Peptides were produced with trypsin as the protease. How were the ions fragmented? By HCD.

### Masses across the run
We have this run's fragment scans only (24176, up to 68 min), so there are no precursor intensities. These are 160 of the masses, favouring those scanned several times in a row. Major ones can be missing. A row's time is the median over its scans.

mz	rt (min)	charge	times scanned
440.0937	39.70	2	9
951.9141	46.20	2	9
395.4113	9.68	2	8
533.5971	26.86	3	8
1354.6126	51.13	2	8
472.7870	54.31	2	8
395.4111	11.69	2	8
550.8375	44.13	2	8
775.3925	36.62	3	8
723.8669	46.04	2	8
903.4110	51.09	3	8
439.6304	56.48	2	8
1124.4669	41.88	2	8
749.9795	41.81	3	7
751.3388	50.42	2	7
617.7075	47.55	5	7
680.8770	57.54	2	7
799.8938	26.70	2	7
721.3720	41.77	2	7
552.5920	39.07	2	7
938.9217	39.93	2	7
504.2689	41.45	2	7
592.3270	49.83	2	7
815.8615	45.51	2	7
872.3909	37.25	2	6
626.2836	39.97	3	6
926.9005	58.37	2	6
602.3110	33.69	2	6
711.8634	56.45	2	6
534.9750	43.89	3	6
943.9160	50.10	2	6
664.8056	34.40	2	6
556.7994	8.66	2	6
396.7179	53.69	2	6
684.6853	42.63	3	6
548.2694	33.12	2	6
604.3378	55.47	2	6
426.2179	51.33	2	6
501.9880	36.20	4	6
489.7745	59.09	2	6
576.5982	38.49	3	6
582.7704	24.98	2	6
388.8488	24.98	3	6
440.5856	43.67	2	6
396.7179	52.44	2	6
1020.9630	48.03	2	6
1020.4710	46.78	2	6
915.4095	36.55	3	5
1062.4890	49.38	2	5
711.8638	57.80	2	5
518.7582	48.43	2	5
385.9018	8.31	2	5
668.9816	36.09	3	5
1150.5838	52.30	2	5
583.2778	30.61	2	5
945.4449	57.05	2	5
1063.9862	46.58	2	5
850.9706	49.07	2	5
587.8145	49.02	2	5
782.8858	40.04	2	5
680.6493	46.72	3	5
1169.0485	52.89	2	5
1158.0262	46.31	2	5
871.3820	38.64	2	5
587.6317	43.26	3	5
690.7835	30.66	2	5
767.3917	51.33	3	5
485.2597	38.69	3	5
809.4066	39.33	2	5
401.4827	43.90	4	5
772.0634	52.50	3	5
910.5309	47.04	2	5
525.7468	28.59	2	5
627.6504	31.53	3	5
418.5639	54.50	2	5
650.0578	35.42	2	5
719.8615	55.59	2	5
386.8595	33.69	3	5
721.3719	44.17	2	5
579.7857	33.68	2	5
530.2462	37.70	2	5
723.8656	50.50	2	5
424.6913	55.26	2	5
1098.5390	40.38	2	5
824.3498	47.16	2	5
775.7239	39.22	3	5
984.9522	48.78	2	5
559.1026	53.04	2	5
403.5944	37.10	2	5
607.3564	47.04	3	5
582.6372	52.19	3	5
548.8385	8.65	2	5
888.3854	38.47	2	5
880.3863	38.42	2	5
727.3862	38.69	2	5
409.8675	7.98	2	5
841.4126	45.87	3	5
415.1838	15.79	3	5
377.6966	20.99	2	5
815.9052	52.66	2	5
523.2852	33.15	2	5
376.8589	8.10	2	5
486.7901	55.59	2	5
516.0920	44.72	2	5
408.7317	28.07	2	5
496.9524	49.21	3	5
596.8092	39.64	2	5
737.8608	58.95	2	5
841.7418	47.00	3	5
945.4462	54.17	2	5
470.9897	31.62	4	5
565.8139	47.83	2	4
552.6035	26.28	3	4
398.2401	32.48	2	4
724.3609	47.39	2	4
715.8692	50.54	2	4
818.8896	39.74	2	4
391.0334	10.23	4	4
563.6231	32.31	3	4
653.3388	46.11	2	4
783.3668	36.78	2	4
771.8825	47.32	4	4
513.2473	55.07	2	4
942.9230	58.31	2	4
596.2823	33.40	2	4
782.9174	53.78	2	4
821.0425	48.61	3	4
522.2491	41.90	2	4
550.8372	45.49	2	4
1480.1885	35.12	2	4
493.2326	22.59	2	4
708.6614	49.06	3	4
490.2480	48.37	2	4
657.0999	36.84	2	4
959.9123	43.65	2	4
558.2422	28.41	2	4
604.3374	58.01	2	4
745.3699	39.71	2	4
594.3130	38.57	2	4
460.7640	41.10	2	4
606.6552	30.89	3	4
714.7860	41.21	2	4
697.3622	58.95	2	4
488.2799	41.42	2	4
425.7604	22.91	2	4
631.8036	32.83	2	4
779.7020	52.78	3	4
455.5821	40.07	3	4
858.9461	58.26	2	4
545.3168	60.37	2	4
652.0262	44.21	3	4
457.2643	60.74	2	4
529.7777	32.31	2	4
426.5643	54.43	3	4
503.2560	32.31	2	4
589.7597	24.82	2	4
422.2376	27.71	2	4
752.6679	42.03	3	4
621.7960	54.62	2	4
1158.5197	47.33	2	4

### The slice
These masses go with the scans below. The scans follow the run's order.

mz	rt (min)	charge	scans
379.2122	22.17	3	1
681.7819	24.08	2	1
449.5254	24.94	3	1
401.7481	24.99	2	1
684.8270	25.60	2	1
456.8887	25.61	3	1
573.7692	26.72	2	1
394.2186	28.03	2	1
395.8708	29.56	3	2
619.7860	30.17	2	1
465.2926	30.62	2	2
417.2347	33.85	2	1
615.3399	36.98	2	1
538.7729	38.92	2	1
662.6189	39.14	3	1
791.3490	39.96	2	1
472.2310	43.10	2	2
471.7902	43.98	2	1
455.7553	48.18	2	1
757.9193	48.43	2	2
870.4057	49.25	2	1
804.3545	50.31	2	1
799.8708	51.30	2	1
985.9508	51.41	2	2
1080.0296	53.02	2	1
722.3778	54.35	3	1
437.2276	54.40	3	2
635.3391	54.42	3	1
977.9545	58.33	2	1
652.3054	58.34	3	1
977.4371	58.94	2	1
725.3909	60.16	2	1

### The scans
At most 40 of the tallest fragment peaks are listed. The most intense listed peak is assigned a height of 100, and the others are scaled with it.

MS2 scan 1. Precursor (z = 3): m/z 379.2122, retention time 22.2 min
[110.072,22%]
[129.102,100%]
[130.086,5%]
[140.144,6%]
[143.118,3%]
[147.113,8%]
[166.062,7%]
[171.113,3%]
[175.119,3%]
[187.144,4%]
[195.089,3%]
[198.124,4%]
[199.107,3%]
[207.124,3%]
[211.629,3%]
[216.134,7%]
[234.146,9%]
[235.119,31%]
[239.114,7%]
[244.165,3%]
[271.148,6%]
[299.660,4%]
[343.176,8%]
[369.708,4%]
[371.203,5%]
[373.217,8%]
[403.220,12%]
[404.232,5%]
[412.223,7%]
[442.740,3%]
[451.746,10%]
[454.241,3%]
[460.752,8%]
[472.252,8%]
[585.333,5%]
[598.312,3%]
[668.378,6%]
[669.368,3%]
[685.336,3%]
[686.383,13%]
What it could be:
1. SKPHTITHSK (confident)
Annotation: 147.113 y1, 234.146 y2, 371.203 y3, 472.252 y4, 585.333 y5, 686.383 y6, 412.223 y7++, 460.752 y8++, 216.134 b2, 451.746 b8++, 129.102 y1-H2O, 130.086 y1-NH3, 454.241 y4-H2O, 668.378 y6-H2O, 403.220 y7-H2O++, 198.124 b2-H2O, 199.107 b2-NH3, 442.740 b8-H2O++, 110.072 immonium H

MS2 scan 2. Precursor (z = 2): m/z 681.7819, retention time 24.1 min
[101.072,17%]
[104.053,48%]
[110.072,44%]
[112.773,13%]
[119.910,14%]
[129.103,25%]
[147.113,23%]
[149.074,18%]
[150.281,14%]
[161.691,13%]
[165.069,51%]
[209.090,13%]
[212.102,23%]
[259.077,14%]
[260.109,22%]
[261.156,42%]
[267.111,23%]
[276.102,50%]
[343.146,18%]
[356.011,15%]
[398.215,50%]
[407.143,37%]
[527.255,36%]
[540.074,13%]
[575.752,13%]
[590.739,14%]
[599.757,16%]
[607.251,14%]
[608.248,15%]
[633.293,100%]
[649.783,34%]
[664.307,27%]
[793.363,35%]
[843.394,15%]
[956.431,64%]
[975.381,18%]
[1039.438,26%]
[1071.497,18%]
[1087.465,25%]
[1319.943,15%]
What it could be:
1. M[Oxidation]QMYEHEHNK (confident)
Annotation: 147.113 y1, 261.156 y2, 398.215 y3, 527.255 y4, 793.363 y6, 956.431 y7, 1087.465 y8, 276.102 b2, 407.143 b3, 129.103 y1-H2O, 599.757 y9-NH3++, 212.102 b2-CH4SO, 259.077 b2-NH3, 343.146 b3-CH4SO, 649.783 precursor-CH4SO++, 260.109 QM internal, 267.111 EH internal, 101.072 immonium Q, 104.053 immonium M, 110.072 immonium H

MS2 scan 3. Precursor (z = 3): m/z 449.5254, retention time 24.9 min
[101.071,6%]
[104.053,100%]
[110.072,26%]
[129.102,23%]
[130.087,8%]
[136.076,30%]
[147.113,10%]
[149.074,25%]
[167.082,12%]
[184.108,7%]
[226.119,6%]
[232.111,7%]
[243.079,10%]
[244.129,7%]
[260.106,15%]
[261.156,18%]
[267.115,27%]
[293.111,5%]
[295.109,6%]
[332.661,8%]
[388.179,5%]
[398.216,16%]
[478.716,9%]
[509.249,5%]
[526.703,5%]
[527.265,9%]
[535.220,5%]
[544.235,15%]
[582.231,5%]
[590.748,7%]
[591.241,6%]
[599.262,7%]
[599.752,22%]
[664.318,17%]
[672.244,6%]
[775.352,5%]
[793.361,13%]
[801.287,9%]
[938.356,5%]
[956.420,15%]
Relative to scan 2, the neutral mass is about 15.99 Da lighter. Shared peaks include scan 2's y1, y2, y3, y6 and y7. Shifted by that mass: scan 2's b2 to 260.106.
What it could be:
1. MQMYEHEHNK (confident)
Annotation: 147.113 y1, 261.156 y2, 398.216 y3, 664.318 y5, 332.661 y5++, 793.361 y6, 956.420 y7, 478.716 y7++, 544.235 y8++, 260.106 b2, 129.102 y1-H2O, 130.087 y1-NH3, 244.129 y2-NH3, 509.249 y4-H2O, 775.352 y6-H2O, 388.179 y6-H2O++, 599.262 y9-H2O++, 599.752 y9-NH3++, 243.079 b2-NH3, 232.111 a2, 267.115 MY-CO internal, 293.111 YE internal, 295.109 MY internal, 101.071 immonium Q, 104.053 immonium M, 110.072 immonium H, 136.076 immonium Y

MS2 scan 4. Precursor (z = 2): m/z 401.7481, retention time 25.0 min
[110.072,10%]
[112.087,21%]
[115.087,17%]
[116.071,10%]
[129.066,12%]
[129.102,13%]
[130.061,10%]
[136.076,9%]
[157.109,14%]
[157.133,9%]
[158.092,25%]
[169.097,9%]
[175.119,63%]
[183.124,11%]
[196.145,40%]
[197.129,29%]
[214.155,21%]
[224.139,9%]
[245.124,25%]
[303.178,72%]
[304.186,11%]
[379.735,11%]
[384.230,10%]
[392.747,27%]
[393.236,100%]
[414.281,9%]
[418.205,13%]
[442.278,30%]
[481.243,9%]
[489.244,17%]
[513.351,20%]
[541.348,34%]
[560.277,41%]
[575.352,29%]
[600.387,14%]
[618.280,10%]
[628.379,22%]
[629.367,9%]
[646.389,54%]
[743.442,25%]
What it could be:
1. RATIVSR (confident)
Annotation: 175.119 y1, 575.352 y5, 646.389 y6, 442.278 b4, 541.348 b5, 628.379 b6, 157.109 y1-H2O, 158.092 y1-NH3, 245.124 y2-NH3, 629.367 y6-NH3, 414.281 a4, 513.351 a5, 600.387 a6, 392.747 precursor-H2O++, 393.236 precursor-NH3++, 112.087 immonium R-NH3

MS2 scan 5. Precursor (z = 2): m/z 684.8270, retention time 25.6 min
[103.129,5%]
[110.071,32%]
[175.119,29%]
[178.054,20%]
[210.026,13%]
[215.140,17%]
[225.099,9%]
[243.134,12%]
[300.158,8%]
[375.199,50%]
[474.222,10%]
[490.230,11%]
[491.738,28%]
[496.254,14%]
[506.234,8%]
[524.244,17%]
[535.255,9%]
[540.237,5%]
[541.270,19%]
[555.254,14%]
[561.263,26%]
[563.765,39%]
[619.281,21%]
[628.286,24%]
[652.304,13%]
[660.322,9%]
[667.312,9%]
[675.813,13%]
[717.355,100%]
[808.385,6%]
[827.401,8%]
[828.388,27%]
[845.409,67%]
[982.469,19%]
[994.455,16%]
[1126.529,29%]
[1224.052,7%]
What it could be:
1. IEGSHQGVADAER (confident)
Annotation: 175.119 y1, 375.199 y3, 490.230 y4, 561.263 y5, 660.322 y6, 717.355 y7, 845.409 y8, 982.469 y9, 491.738 y9++, 535.255 y10++, 1126.529 y11, 563.765 y11++, 628.286 y12++, 243.134 b2, 300.158 b3, 524.244 b5, 652.304 b6, 808.385 b8, 994.455 b10, 827.401 y8-H2O, 828.388 y8-NH3, 555.254 y11-NH3++, 619.281 y12-H2O++, 506.234 b5-H2O, 215.140 a2, 496.254 a5, 675.813 precursor-H2O++, 225.099 SH internal, 110.071 immonium H

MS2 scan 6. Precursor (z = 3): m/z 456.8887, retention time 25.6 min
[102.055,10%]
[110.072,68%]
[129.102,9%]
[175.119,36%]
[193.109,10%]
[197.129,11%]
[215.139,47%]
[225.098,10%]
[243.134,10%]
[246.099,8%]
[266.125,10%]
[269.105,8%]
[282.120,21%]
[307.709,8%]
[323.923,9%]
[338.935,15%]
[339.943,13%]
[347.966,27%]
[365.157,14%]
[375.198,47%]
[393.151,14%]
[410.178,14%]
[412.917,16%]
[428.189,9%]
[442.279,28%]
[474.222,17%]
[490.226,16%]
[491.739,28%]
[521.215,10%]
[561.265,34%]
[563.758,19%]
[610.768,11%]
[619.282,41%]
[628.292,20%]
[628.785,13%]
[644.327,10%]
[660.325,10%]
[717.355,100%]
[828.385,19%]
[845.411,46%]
The same neutral mass as scan 5, at another charge and at about the same time. Shared peaks include scan 5's y4, y5, y6, y7, y8, y9++, y11++ and y12++.
What it could be:
1. IEGSHQGVADAER (confident)
Annotation: 175.119 y1, 375.198 y3, 490.226 y4, 561.265 y5, 660.325 y6, 717.355 y7, 845.411 y8, 491.739 y9++, 563.758 y11++, 628.292 y12++, 243.134 b2, 828.385 y8-NH3, 619.282 y12-H2O++, 215.139 a2, 225.098 SH internal, 266.125 HQ internal, 282.120 GSH internal, 410.178 GSHQ internal, 102.055 immonium E, 110.072 immonium H

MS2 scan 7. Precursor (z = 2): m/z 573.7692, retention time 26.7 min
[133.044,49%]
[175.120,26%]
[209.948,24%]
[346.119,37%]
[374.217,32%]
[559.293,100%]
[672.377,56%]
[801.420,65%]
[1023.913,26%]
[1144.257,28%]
What it could be:
1. C[Carbamidomethyl]GQELGQAQR (confident)
Annotation: 175.120 y1, 374.217 y3, 559.293 y5, 672.377 y6, 801.420 y7, 346.119 b3, 133.044 a1

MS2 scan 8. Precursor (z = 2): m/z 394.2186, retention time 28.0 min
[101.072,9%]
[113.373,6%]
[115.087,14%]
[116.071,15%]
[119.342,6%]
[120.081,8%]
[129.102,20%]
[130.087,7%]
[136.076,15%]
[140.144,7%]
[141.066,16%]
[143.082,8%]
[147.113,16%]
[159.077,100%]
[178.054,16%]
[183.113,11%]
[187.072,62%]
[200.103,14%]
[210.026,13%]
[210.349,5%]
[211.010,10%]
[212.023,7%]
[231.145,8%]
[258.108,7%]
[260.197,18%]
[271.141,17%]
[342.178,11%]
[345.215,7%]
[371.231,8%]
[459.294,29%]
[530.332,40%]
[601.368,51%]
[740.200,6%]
What it could be:
1. DAAAAQLK (confident)
Annotation: 147.113 y1, 260.197 y2, 459.294 y4, 530.332 y5, 601.368 y6, 187.072 b2, 258.108 b3, 129.102 y1-H2O, 130.087 y1-NH3, 371.231 y3-NH3, 159.077 a2, 115.087 AA-CO internal, 143.082 AA internal, 200.103 AQ internal, 271.141 AAQ internal, 342.178 AAAQ internal, 101.072 immonium Q

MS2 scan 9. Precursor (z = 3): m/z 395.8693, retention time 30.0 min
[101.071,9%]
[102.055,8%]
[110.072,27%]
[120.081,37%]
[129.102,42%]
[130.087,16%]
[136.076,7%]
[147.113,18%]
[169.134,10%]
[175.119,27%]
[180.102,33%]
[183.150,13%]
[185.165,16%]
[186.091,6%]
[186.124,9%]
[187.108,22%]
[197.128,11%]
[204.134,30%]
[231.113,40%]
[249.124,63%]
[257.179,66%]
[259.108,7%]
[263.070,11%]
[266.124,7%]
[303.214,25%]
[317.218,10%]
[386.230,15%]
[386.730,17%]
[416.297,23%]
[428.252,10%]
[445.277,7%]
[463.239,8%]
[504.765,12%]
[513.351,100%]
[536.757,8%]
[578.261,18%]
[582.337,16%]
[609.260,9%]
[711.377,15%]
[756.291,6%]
What it could be:
1. LM[Oxidation]DVEHQIGK (confident)
Annotation: 147.113 y1, 204.134 y2, 317.218 y3, 445.277 y4, 582.337 y5, 711.377 y6, 463.239 y8++, 536.757 y9++, 129.102 y1-H2O, 130.087 y1-NH3, 186.124 y2-H2O, 187.108 y2-NH3, 428.252 y4-NH3, 197.128 b2-CH4SO, 101.071 immonium Q, 102.055 immonium E, 110.072 immonium H

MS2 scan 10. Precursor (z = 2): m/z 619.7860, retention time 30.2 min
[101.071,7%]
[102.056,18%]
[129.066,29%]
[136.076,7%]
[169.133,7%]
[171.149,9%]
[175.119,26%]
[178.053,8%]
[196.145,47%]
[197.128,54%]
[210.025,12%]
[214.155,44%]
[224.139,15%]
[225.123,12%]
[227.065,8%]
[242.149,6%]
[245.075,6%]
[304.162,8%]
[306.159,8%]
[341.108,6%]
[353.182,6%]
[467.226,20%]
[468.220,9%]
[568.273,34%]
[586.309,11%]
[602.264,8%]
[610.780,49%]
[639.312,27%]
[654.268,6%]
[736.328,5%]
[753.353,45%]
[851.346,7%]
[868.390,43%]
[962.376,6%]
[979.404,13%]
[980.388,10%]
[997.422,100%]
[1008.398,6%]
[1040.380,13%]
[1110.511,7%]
What it could be:
1. QIEDNATYER (confident)
Annotation: 175.119 y1, 304.162 y2, 467.226 y3, 568.273 y4, 639.312 y5, 753.353 y6, 868.390 y7, 997.422 y8, 1110.511 y9, 242.149 b2, 736.328 y6-NH3, 851.346 y7-NH3, 979.404 y8-H2O, 980.388 y8-NH3, 224.139 b2-H2O, 225.123 b2-NH3, 353.182 b3-H2O, 654.268 b6-NH3, 101.071 a1, 214.155 a2, 610.780 precursor-H2O++, 227.065 ED-H2O internal, 245.075 ED internal, 102.056 immonium E, 136.076 immonium Y

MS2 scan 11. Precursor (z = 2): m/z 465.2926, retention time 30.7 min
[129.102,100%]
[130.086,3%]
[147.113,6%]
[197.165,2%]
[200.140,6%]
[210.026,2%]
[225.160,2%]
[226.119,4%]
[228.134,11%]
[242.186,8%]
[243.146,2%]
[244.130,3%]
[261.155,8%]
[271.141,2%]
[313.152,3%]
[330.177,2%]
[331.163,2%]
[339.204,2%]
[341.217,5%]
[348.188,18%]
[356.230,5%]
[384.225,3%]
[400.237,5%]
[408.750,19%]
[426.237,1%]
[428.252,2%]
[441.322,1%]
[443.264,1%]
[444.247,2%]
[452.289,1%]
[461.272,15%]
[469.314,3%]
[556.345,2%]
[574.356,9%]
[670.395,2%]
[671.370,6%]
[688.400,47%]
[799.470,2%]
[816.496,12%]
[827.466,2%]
What it could be:
1. IKNILSNK (confident)
Annotation: 147.113 y1, 261.155 y2, 348.188 y3, 461.272 y4, 574.356 y5, 688.400 y6, 816.496 y7, 408.750 y7++, 242.186 b2, 356.230 b3, 469.314 b4, 129.102 y1-H2O, 130.086 y1-NH3, 243.146 y2-H2O, 244.130 y2-NH3, 330.177 y3-H2O, 331.163 y3-NH3, 443.264 y4-H2O, 444.247 y4-NH3, 556.345 y5-H2O, 670.395 y6-H2O, 671.370 y6-NH3, 799.470 y7-NH3, 400.237 y7-NH3++, 225.160 b2-NH3, 339.204 b3-NH3, 452.289 b4-NH3, 441.322 a4, 200.140 NI-CO internal, 228.134 NI internal, 341.217 NIL internal, 428.252 NILS internal

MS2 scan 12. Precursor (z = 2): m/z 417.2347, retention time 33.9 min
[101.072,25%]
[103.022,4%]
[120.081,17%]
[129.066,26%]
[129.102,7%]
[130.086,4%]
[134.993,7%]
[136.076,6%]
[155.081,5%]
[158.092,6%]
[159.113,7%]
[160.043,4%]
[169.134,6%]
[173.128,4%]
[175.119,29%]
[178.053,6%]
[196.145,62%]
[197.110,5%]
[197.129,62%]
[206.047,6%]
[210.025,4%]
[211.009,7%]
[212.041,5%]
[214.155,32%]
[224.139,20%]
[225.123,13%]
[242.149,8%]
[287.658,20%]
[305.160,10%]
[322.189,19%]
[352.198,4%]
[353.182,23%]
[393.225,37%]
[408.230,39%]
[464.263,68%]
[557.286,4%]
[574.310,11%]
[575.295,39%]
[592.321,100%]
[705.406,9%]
What it could be:
1. QIQAAFR (confident)
Annotation: 175.119 y1, 322.189 y2, 393.225 y3, 464.263 y4, 592.321 y5, 705.406 y6, 242.149 b2, 158.092 y1-NH3, 305.160 y2-NH3, 575.295 y5-NH3, 224.139 b2-H2O, 225.123 b2-NH3, 352.198 b3-H2O, 353.182 b3-NH3, 101.072 a1, 214.155 a2, 408.230 precursor-H2O++, 120.081 immonium F

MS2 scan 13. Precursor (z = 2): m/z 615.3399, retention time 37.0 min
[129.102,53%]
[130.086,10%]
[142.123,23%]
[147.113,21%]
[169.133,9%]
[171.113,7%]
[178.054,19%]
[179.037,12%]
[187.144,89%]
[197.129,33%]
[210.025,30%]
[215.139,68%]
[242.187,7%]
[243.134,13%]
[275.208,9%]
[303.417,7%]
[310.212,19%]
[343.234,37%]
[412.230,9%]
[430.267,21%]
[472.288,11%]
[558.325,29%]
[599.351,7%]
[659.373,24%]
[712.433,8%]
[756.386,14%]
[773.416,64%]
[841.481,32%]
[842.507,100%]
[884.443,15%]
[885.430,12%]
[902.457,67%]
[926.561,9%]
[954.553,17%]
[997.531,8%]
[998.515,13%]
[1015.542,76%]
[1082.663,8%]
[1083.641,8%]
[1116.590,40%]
What it could be:
1. ITLENTGASPVK (confident)
Annotation: 147.113 y1, 343.234 y3, 430.267 y4, 558.325 y6, 659.373 y7, 773.416 y8, 902.457 y9, 1015.542 y10, 1116.590 y11, 215.139 b2, 129.102 y1-H2O, 130.086 y1-NH3, 756.386 y8-NH3, 884.443 y9-H2O, 885.430 y9-NH3, 997.531 y10-H2O, 998.515 y10-NH3, 197.129 b2-H2O, 310.212 b3-H2O, 187.144 a2, 243.134 LE internal

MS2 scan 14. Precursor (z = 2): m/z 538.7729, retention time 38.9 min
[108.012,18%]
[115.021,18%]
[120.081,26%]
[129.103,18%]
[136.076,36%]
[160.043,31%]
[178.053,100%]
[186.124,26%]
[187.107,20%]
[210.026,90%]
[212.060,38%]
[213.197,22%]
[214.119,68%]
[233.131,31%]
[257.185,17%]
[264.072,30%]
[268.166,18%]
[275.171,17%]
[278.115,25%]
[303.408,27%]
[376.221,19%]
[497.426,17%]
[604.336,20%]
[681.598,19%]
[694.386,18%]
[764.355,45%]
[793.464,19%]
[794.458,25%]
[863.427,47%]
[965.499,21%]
What it could be:
1. VNVC[Carbamidomethyl]DLTAGK (confident)
Annotation: 275.171 y3, 376.221 y4, 604.336 y6, 764.355 y7, 863.427 y8, 214.119 b2, 129.103 y1-H2O, 187.107 y2-NH3, 186.124 a2

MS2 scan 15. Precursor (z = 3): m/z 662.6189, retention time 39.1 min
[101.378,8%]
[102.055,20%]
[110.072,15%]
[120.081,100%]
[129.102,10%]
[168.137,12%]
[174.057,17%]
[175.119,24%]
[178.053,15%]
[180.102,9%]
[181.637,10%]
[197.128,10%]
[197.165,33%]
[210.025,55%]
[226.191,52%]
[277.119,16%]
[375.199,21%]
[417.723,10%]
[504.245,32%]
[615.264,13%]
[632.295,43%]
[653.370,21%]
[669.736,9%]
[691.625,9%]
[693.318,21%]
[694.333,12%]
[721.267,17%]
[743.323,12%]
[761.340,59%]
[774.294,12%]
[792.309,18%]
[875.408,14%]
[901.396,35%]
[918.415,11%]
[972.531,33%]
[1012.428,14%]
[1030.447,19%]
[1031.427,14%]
What it could be:
1. IM[Oxidation]DDTEAFEREQ[Deamidated]EAER (possible)
Annotation: 175.119 y1, 375.199 y3, 504.245 y4, 918.415 y7, 721.267 b6, 792.309 b7, 615.264 y5-H2O, 901.396 y7-NH3, 1030.447 y8-NH3, 197.128 b2-CH4SO, 774.294 b7-H2O, 102.055 immonium E, 120.081 immonium F

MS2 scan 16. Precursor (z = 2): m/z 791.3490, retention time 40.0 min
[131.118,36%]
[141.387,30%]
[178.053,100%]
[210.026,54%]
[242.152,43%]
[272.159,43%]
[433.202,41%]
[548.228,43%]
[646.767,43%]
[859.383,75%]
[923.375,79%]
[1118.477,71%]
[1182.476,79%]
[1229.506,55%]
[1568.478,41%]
What it could be:
1. SALQC[Carbamidomethyl]VM[Oxidation]EVDEER (probable)
Annotation: 433.202 y3, 548.228 y4, 923.375 y7, 1182.476 y9, 272.159 b3, 1118.477 y9-CH4SO, 646.767 y10-H2O++

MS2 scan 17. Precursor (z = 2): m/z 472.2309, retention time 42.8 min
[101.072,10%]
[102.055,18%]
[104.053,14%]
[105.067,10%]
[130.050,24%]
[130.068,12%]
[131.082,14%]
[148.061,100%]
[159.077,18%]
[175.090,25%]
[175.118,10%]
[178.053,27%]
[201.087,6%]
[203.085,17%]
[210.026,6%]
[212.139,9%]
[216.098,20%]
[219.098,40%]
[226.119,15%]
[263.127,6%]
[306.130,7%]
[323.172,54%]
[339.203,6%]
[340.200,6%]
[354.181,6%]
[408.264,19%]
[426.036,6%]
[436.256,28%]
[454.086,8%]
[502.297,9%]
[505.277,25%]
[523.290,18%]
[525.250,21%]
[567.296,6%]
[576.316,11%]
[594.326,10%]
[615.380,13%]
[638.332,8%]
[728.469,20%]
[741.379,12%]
What it could be:
1. MAPPQISAE (confident)
Annotation: 148.061 y1, 219.098 y2, 306.130 y3, 741.379 y7, 203.085 b2, 525.250 b5, 638.332 b6, 130.050 y1-H2O, 201.087 y2-H2O, 175.090 a2, 323.172 PPQ internal, 339.203 PQI internal, 436.256 PPQI internal, 523.290 PPQIS internal, 594.326 PPQISA internal, 101.072 immonium Q, 102.055 immonium E, 104.053 immonium M

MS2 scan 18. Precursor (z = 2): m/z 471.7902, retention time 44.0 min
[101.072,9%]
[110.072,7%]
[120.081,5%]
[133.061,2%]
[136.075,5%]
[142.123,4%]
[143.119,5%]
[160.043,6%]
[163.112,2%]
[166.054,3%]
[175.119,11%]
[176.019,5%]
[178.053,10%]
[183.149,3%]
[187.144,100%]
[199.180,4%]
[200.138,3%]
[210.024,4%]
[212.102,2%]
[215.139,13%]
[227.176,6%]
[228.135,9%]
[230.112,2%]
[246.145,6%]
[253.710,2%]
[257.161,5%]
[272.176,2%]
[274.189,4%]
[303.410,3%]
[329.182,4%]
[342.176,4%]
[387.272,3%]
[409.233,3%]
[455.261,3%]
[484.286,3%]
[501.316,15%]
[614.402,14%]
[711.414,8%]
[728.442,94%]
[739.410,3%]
What it could be:
1. TINLNIVR (confident)
Annotation: 175.119 y1, 274.189 y2, 387.272 y3, 501.316 y4, 614.402 y5, 728.442 y6, 215.139 b2, 329.182 b3, 257.161 y2-NH3, 484.286 y4-NH3, 711.414 y6-NH3, 187.144 a2, 200.138 IN-CO internal, 228.135 IN internal, 342.176 NLN internal, 455.261 INLN internal

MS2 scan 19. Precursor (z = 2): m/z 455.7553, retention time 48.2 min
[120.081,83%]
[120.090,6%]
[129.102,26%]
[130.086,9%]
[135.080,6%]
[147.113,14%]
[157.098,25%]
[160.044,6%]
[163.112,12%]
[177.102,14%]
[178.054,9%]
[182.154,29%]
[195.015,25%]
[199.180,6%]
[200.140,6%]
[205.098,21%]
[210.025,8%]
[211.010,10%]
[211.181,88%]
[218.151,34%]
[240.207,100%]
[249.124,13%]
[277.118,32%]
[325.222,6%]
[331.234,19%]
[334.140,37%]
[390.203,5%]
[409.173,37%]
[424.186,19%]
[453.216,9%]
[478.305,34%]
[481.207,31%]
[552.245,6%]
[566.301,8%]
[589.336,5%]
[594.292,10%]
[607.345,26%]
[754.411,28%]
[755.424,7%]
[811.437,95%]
What it could be:
1. VGFEFIAK (confident)
Annotation: 147.113 y1, 218.151 y2, 331.234 y3, 478.305 y4, 607.345 y5, 754.411 y6, 811.437 y7, 157.098 b2, 130.086 y1-NH3, 200.140 y2-H2O, 589.336 y5-H2O, 129.102 a2, 177.102 GF-CO internal, 205.098 GF internal, 249.124 FE-CO internal, 277.118 FE internal, 334.140 GFE internal, 390.203 EFI internal, 424.186 FEF internal, 481.207 GFEF internal, 120.081 immonium F

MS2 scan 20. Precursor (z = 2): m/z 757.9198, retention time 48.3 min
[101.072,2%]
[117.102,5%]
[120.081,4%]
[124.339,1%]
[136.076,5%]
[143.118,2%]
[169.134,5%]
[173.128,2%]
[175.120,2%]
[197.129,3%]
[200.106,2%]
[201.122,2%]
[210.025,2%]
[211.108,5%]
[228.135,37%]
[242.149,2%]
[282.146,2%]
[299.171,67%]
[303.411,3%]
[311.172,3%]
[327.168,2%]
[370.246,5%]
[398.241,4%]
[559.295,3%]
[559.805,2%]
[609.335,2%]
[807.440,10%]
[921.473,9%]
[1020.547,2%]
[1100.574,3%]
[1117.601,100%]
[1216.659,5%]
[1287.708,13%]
What it could be:
1. VQAVPVNPTSFVTR (confident)
Annotation: 175.120 y1, 609.335 y5, 807.440 y7, 921.473 y8, 1020.547 y9, 1117.601 y10, 559.295 y10++, 1216.659 y11, 1287.708 y12, 228.135 b2, 299.171 b3, 398.241 b4, 1100.574 y10-NH3, 211.108 b2-NH3, 282.146 b3-NH3, 370.246 a4, 169.134 VP-CO internal, 173.128 VT-CO internal, 197.129 VP internal, 201.122 VT internal, 311.172 PVN internal, 101.072 immonium Q, 120.081 immonium F

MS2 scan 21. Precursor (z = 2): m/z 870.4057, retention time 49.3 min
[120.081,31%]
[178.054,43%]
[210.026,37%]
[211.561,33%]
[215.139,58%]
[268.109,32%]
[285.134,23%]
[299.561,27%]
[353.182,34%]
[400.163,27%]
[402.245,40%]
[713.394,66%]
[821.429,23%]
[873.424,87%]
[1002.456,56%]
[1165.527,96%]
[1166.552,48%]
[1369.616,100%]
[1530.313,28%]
What it could be:
1. EIQGFYEC[Carbamidomethyl]PVDNLR (probable)
Annotation: 402.245 y3, 713.394 y6, 873.424 y7, 1002.456 y8, 1165.527 y9, 1369.616 y11, 353.182 b3-H2O, 215.139 a2, 120.081 immonium F

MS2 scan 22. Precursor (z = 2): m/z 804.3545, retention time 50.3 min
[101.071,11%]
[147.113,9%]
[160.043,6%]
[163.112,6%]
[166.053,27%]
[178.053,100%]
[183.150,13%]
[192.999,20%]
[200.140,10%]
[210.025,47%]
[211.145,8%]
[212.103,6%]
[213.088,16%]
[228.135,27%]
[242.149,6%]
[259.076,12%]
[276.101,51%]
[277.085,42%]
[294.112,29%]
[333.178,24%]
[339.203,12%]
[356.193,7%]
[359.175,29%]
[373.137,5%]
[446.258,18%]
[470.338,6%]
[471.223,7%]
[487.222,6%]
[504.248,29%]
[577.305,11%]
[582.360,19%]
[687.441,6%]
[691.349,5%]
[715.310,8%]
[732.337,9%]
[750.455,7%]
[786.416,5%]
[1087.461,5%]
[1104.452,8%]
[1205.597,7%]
What it could be:
1. NLQDNFQEDPIQM[Oxidation] (confident)
Annotation: 166.053 y1, 294.112 y2, 504.248 y4, 228.135 b2, 356.193 b3, 471.223 b4, 732.337 b6, 1104.452 b9, 276.101 y2-H2O, 277.085 y2-NH3, 487.222 y4-NH3, 715.310 b6-NH3, 200.140 a2, 339.203 PIQ internal, 373.137 QED internal, 101.071 immonium Q

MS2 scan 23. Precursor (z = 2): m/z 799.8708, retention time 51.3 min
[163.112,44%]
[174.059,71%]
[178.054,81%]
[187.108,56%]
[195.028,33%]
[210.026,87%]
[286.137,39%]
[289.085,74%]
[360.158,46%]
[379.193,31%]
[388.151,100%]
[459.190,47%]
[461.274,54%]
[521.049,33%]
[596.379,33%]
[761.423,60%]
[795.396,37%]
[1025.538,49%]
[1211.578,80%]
What it could be:
1. [Acetyl]-MDVADTYATQSQVK (confident)
Annotation: 461.274 y4, 761.423 y7, 1025.538 y9, 1211.578 y11, 174.059 b1, 289.085 b2, 388.151 b3, 459.190 b4, 360.158 a3

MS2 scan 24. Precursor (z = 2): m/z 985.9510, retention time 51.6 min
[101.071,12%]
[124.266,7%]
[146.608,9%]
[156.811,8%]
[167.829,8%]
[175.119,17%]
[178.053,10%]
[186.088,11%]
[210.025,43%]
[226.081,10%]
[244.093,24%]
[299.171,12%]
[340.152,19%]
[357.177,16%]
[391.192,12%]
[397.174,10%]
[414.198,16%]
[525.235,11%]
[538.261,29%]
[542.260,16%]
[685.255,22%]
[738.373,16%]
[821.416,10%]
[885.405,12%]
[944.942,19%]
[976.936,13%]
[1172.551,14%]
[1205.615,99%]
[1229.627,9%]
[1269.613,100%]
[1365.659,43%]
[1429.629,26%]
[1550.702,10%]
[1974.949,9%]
What it could be:
1. QDLGQC[Carbamidomethyl]PSTVM[Oxidation]SLFTDR (confident)
Annotation: 175.119 y1, 391.192 y3, 538.261 y4, 738.373 y6, 885.405 y7, 1172.551 y10, 1269.613 y11, 1429.629 y12, 244.093 b2, 357.177 b3, 414.198 b4, 542.260 b5, 821.416 y7-CH4SO, 1205.615 y11-CH4SO, 226.081 b2-H2O, 340.152 b3-NH3, 397.174 b4-NH3, 525.235 b5-NH3, 685.255 b6-NH3, 101.071 a1, 976.936 precursor-H2O++, 186.088 GQ internal, 299.171 LGQ internal

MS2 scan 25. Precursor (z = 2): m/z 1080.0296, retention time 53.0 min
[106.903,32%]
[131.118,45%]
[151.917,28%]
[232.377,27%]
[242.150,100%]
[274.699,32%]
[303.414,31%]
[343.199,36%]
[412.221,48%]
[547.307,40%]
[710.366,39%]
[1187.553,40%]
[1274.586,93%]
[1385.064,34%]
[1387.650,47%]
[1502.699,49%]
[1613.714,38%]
What it could be:
1. LQTSVQDLSSFDQYATEVK (probable)
Annotation: 547.307 y5, 710.366 y6, 1187.553 y10, 1274.586 y11, 1387.650 y12, 1502.699 y13, 242.150 b2, 343.199 b3, 1613.714 y14-NH3, 412.221 b4-H2O

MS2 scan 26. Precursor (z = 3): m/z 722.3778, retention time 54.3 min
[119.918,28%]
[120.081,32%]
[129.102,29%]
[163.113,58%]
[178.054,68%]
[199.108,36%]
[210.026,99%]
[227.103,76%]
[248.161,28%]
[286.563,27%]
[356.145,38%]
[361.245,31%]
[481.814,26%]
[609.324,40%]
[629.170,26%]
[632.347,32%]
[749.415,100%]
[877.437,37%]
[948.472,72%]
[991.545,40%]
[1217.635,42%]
What it could be:
1. TSQGDKIFAPEEISAMVLTK (probable)
Annotation: 248.161 y2, 361.245 y3, 749.415 y7, 991.545 y9, 1217.635 y11, 609.324 y11++, 877.437 b8, 948.472 b9, 129.102 y1-H2O, 199.108 PE-CO internal, 227.103 PE internal, 356.145 PEE internal, 120.081 immonium F

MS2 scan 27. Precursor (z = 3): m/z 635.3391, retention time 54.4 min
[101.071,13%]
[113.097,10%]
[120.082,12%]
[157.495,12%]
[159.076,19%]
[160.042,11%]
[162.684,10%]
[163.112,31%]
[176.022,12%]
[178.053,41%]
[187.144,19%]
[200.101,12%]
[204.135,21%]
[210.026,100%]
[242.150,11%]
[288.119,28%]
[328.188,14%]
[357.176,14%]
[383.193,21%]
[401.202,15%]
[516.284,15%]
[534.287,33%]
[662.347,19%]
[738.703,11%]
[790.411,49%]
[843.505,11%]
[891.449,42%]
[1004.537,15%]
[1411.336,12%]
What it could be:
1. ADTIVDIATLTGAQGTATGK (probable)
Annotation: 204.135 y2, 534.287 y6, 662.347 y7, 790.411 y9, 891.449 y10, 1004.537 y11, 288.119 b3, 401.202 b4, 516.284 y6-H2O, 383.193 b4-H2O, 159.076 a2, 200.101 AQ internal, 328.188 IVD internal, 101.071 immonium Q

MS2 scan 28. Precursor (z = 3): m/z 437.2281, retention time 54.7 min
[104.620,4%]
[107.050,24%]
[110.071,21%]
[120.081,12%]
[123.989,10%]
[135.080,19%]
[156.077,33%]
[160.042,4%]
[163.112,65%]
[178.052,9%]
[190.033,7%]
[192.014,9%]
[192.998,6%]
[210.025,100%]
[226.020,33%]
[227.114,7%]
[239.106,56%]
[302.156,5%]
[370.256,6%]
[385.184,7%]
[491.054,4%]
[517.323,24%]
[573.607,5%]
What it could be: unassigned

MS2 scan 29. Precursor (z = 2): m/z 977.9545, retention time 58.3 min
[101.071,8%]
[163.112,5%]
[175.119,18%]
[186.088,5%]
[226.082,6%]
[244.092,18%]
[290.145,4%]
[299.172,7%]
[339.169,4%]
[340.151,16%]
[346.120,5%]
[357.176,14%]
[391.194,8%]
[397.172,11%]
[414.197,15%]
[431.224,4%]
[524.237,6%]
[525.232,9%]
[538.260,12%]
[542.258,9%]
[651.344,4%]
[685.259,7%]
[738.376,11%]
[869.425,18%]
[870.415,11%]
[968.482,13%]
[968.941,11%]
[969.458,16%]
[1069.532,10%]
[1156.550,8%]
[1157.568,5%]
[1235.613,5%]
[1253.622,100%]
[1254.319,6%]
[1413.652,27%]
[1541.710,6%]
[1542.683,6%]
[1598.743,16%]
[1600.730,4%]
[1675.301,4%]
Relative to scan 24, this peptide measures about 15.99 Da lighter. Shared peaks include scan 24's b2, b3, b4, b5, y1, y3, y4 and y6. Moved by the same mass: that scan's y7 to 869.425, y10 to 1156.550, y11 to 1253.622, y12 to 1413.652.
What it could be:
1. QDLGQC[Carbamidomethyl]PSTVMSLFTDR (confident)
Annotation: 175.119 y1, 290.145 y2, 391.194 y3, 538.260 y4, 651.344 y5, 738.376 y6, 869.425 y7, 968.482 y8, 1069.532 y9, 1156.550 y10, 1253.622 y11, 1413.652 y12, 1541.710 y13, 1598.743 y14, 244.092 b2, 357.176 b3, 414.197 b4, 542.258 b5, 1235.613 y11-H2O, 226.082 b2-H2O, 339.169 b3-H2O, 340.151 b3-NH3, 397.172 b4-NH3, 524.237 b5-H2O, 525.232 b5-NH3, 685.259 b6-NH3, 101.071 a1, 968.941 precursor-H2O++, 969.458 precursor-NH3++, 186.088 GQ internal, 299.172 LGQ internal

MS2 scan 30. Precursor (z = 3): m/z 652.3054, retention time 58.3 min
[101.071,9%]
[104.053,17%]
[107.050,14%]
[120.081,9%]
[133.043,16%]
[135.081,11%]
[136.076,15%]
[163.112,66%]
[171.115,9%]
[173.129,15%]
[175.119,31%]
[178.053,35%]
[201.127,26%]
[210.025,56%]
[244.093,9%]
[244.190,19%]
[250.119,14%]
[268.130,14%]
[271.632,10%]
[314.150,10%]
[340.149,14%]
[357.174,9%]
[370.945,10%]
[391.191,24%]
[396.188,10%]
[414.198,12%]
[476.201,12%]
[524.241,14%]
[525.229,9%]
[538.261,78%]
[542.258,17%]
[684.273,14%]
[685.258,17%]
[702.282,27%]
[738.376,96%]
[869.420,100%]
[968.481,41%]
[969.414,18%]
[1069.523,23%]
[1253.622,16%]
The same neutral mass as scan 29, at another charge and at about the same time. The peaks in common include that scan's y1, y3, y4, y6, y7, y8, y9 and y11.
What it could be:
1. QDLGQC[Carbamidomethyl]PSTVMSLFTDR (confident)
Annotation: 175.119 y1, 391.191 y3, 538.261 y4, 738.376 y6, 869.420 y7, 968.481 y8, 1069.523 y9, 1253.622 y11, 244.093 b2, 357.174 b3, 414.198 b4, 542.258 b5, 702.282 b6, 340.149 b3-NH3, 396.188 b4-H2O, 524.241 b5-H2O, 525.229 b5-NH3, 684.273 b6-H2O, 685.258 b6-NH3, 969.414 b9-H2O, 101.071 a1, 104.053 immonium M, 120.081 immonium F, 133.043 immonium C(cam)

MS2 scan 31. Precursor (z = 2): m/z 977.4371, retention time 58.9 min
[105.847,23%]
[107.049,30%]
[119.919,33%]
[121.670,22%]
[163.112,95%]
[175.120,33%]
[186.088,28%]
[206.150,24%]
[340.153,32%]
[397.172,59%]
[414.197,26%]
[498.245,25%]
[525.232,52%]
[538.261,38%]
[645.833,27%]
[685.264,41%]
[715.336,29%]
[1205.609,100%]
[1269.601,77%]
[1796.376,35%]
Relative to scan 24, the neutral mass is about 17.03 Da lighter. Shared peaks include that scan's y1, y4 and y11. Shifted by that mass: that scan's b3 to 340.153, b4 to 397.172, b5 to 525.232.
What it could be:
1. [Gln->pyro-Glu]-QDLGQC[Carbamidomethyl]PSTVM[Oxidation]SLFTDR (probable)
Annotation: 175.120 y1, 538.261 y4, 1269.601 y11, 715.336 y12++, 340.153 b3, 397.172 b4, 525.232 b5, 685.264 b6, 186.088 GQ internal, 414.197 DLGQ internal

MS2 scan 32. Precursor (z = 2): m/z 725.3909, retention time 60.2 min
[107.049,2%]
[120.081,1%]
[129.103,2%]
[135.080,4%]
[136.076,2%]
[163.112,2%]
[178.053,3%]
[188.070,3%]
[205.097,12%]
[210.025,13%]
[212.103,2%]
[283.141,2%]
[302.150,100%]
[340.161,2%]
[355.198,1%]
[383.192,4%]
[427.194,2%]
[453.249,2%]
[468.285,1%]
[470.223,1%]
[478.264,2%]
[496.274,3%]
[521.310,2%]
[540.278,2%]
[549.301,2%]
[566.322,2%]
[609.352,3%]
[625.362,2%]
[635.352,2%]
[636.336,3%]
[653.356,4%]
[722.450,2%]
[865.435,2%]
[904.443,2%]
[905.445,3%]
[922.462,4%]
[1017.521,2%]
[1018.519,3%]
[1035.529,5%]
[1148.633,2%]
What it could be:
1. LLGPNASPDGLIPW (confident)
Annotation: 205.097 y1, 302.150 y2, 566.322 b6, 653.356 b7, 865.435 b9, 922.462 b10, 1035.529 b11, 1148.633 b12, 478.264 b5-NH3, 549.301 b6-NH3, 635.352 b7-H2O, 636.336 b7-NH3, 904.443 b10-H2O, 905.445 b10-NH3, 1017.521 b11-H2O, 1018.519 b11-NH3, 625.362 a7, 212.103 PN internal, 283.141 PNA internal, 340.161 GPNA internal, 383.192 PDGL internal, 496.274 PDGLI internal

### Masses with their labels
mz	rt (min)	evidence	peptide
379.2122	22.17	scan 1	SKPHTITHSK
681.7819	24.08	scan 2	M[Oxidation]QMYEHEHNK
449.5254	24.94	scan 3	MQMYEHEHNK
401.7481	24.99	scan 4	RATIVSR
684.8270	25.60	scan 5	IEGSHQGVADAER
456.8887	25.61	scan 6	IEGSHQGVADAER
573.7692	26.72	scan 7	C[Carbamidomethyl]GQELGQAQR
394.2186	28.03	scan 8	DAAAAQLK
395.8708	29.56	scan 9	LM[Oxidation]DVEHQIGK
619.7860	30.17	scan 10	QIEDNATYER
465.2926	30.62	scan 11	IKNILSNK
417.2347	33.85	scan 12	QIQAAFR
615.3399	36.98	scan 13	ITLENTGASPVK
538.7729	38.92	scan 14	VNVC[Carbamidomethyl]DLTAGK
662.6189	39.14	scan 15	IM[Oxidation]DDTEAFEREQ[Deamidated]EAER (only a guess)
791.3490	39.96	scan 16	SALQC[Carbamidomethyl]VM[Oxidation]EVDEER
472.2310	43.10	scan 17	MAPPQISAE
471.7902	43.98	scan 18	TINLNIVR
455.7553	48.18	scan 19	VGFEFIAK
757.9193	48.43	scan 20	VQAVPVNPTSFVTR
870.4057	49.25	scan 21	EIQGFYEC[Carbamidomethyl]PVDNLR
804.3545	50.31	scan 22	NLQDNFQEDPIQM[Oxidation]
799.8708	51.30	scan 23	[Acetyl]-MDVADTYATQSQVK
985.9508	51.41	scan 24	QDLGQC[Carbamidomethyl]PSTVM[Oxidation]SLFTDR
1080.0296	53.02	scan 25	LQTSVQDLSSFDQYATEVK
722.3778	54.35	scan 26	TSQGDKIFAPEEISAMVLTK
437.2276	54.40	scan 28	no label
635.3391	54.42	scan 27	ADTIVDIATLTGAQGTATGK
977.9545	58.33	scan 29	QDLGQC[Carbamidomethyl]PSTVMSLFTDR
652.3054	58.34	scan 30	QDLGQC[Carbamidomethyl]PSTVMSLFTDR
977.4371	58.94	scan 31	[Gln->pyro-Glu]-QDLGQC[Carbamidomethyl]PSTVM[Oxidation]SLFTDR
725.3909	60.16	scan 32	LLGPNASPDGLIPW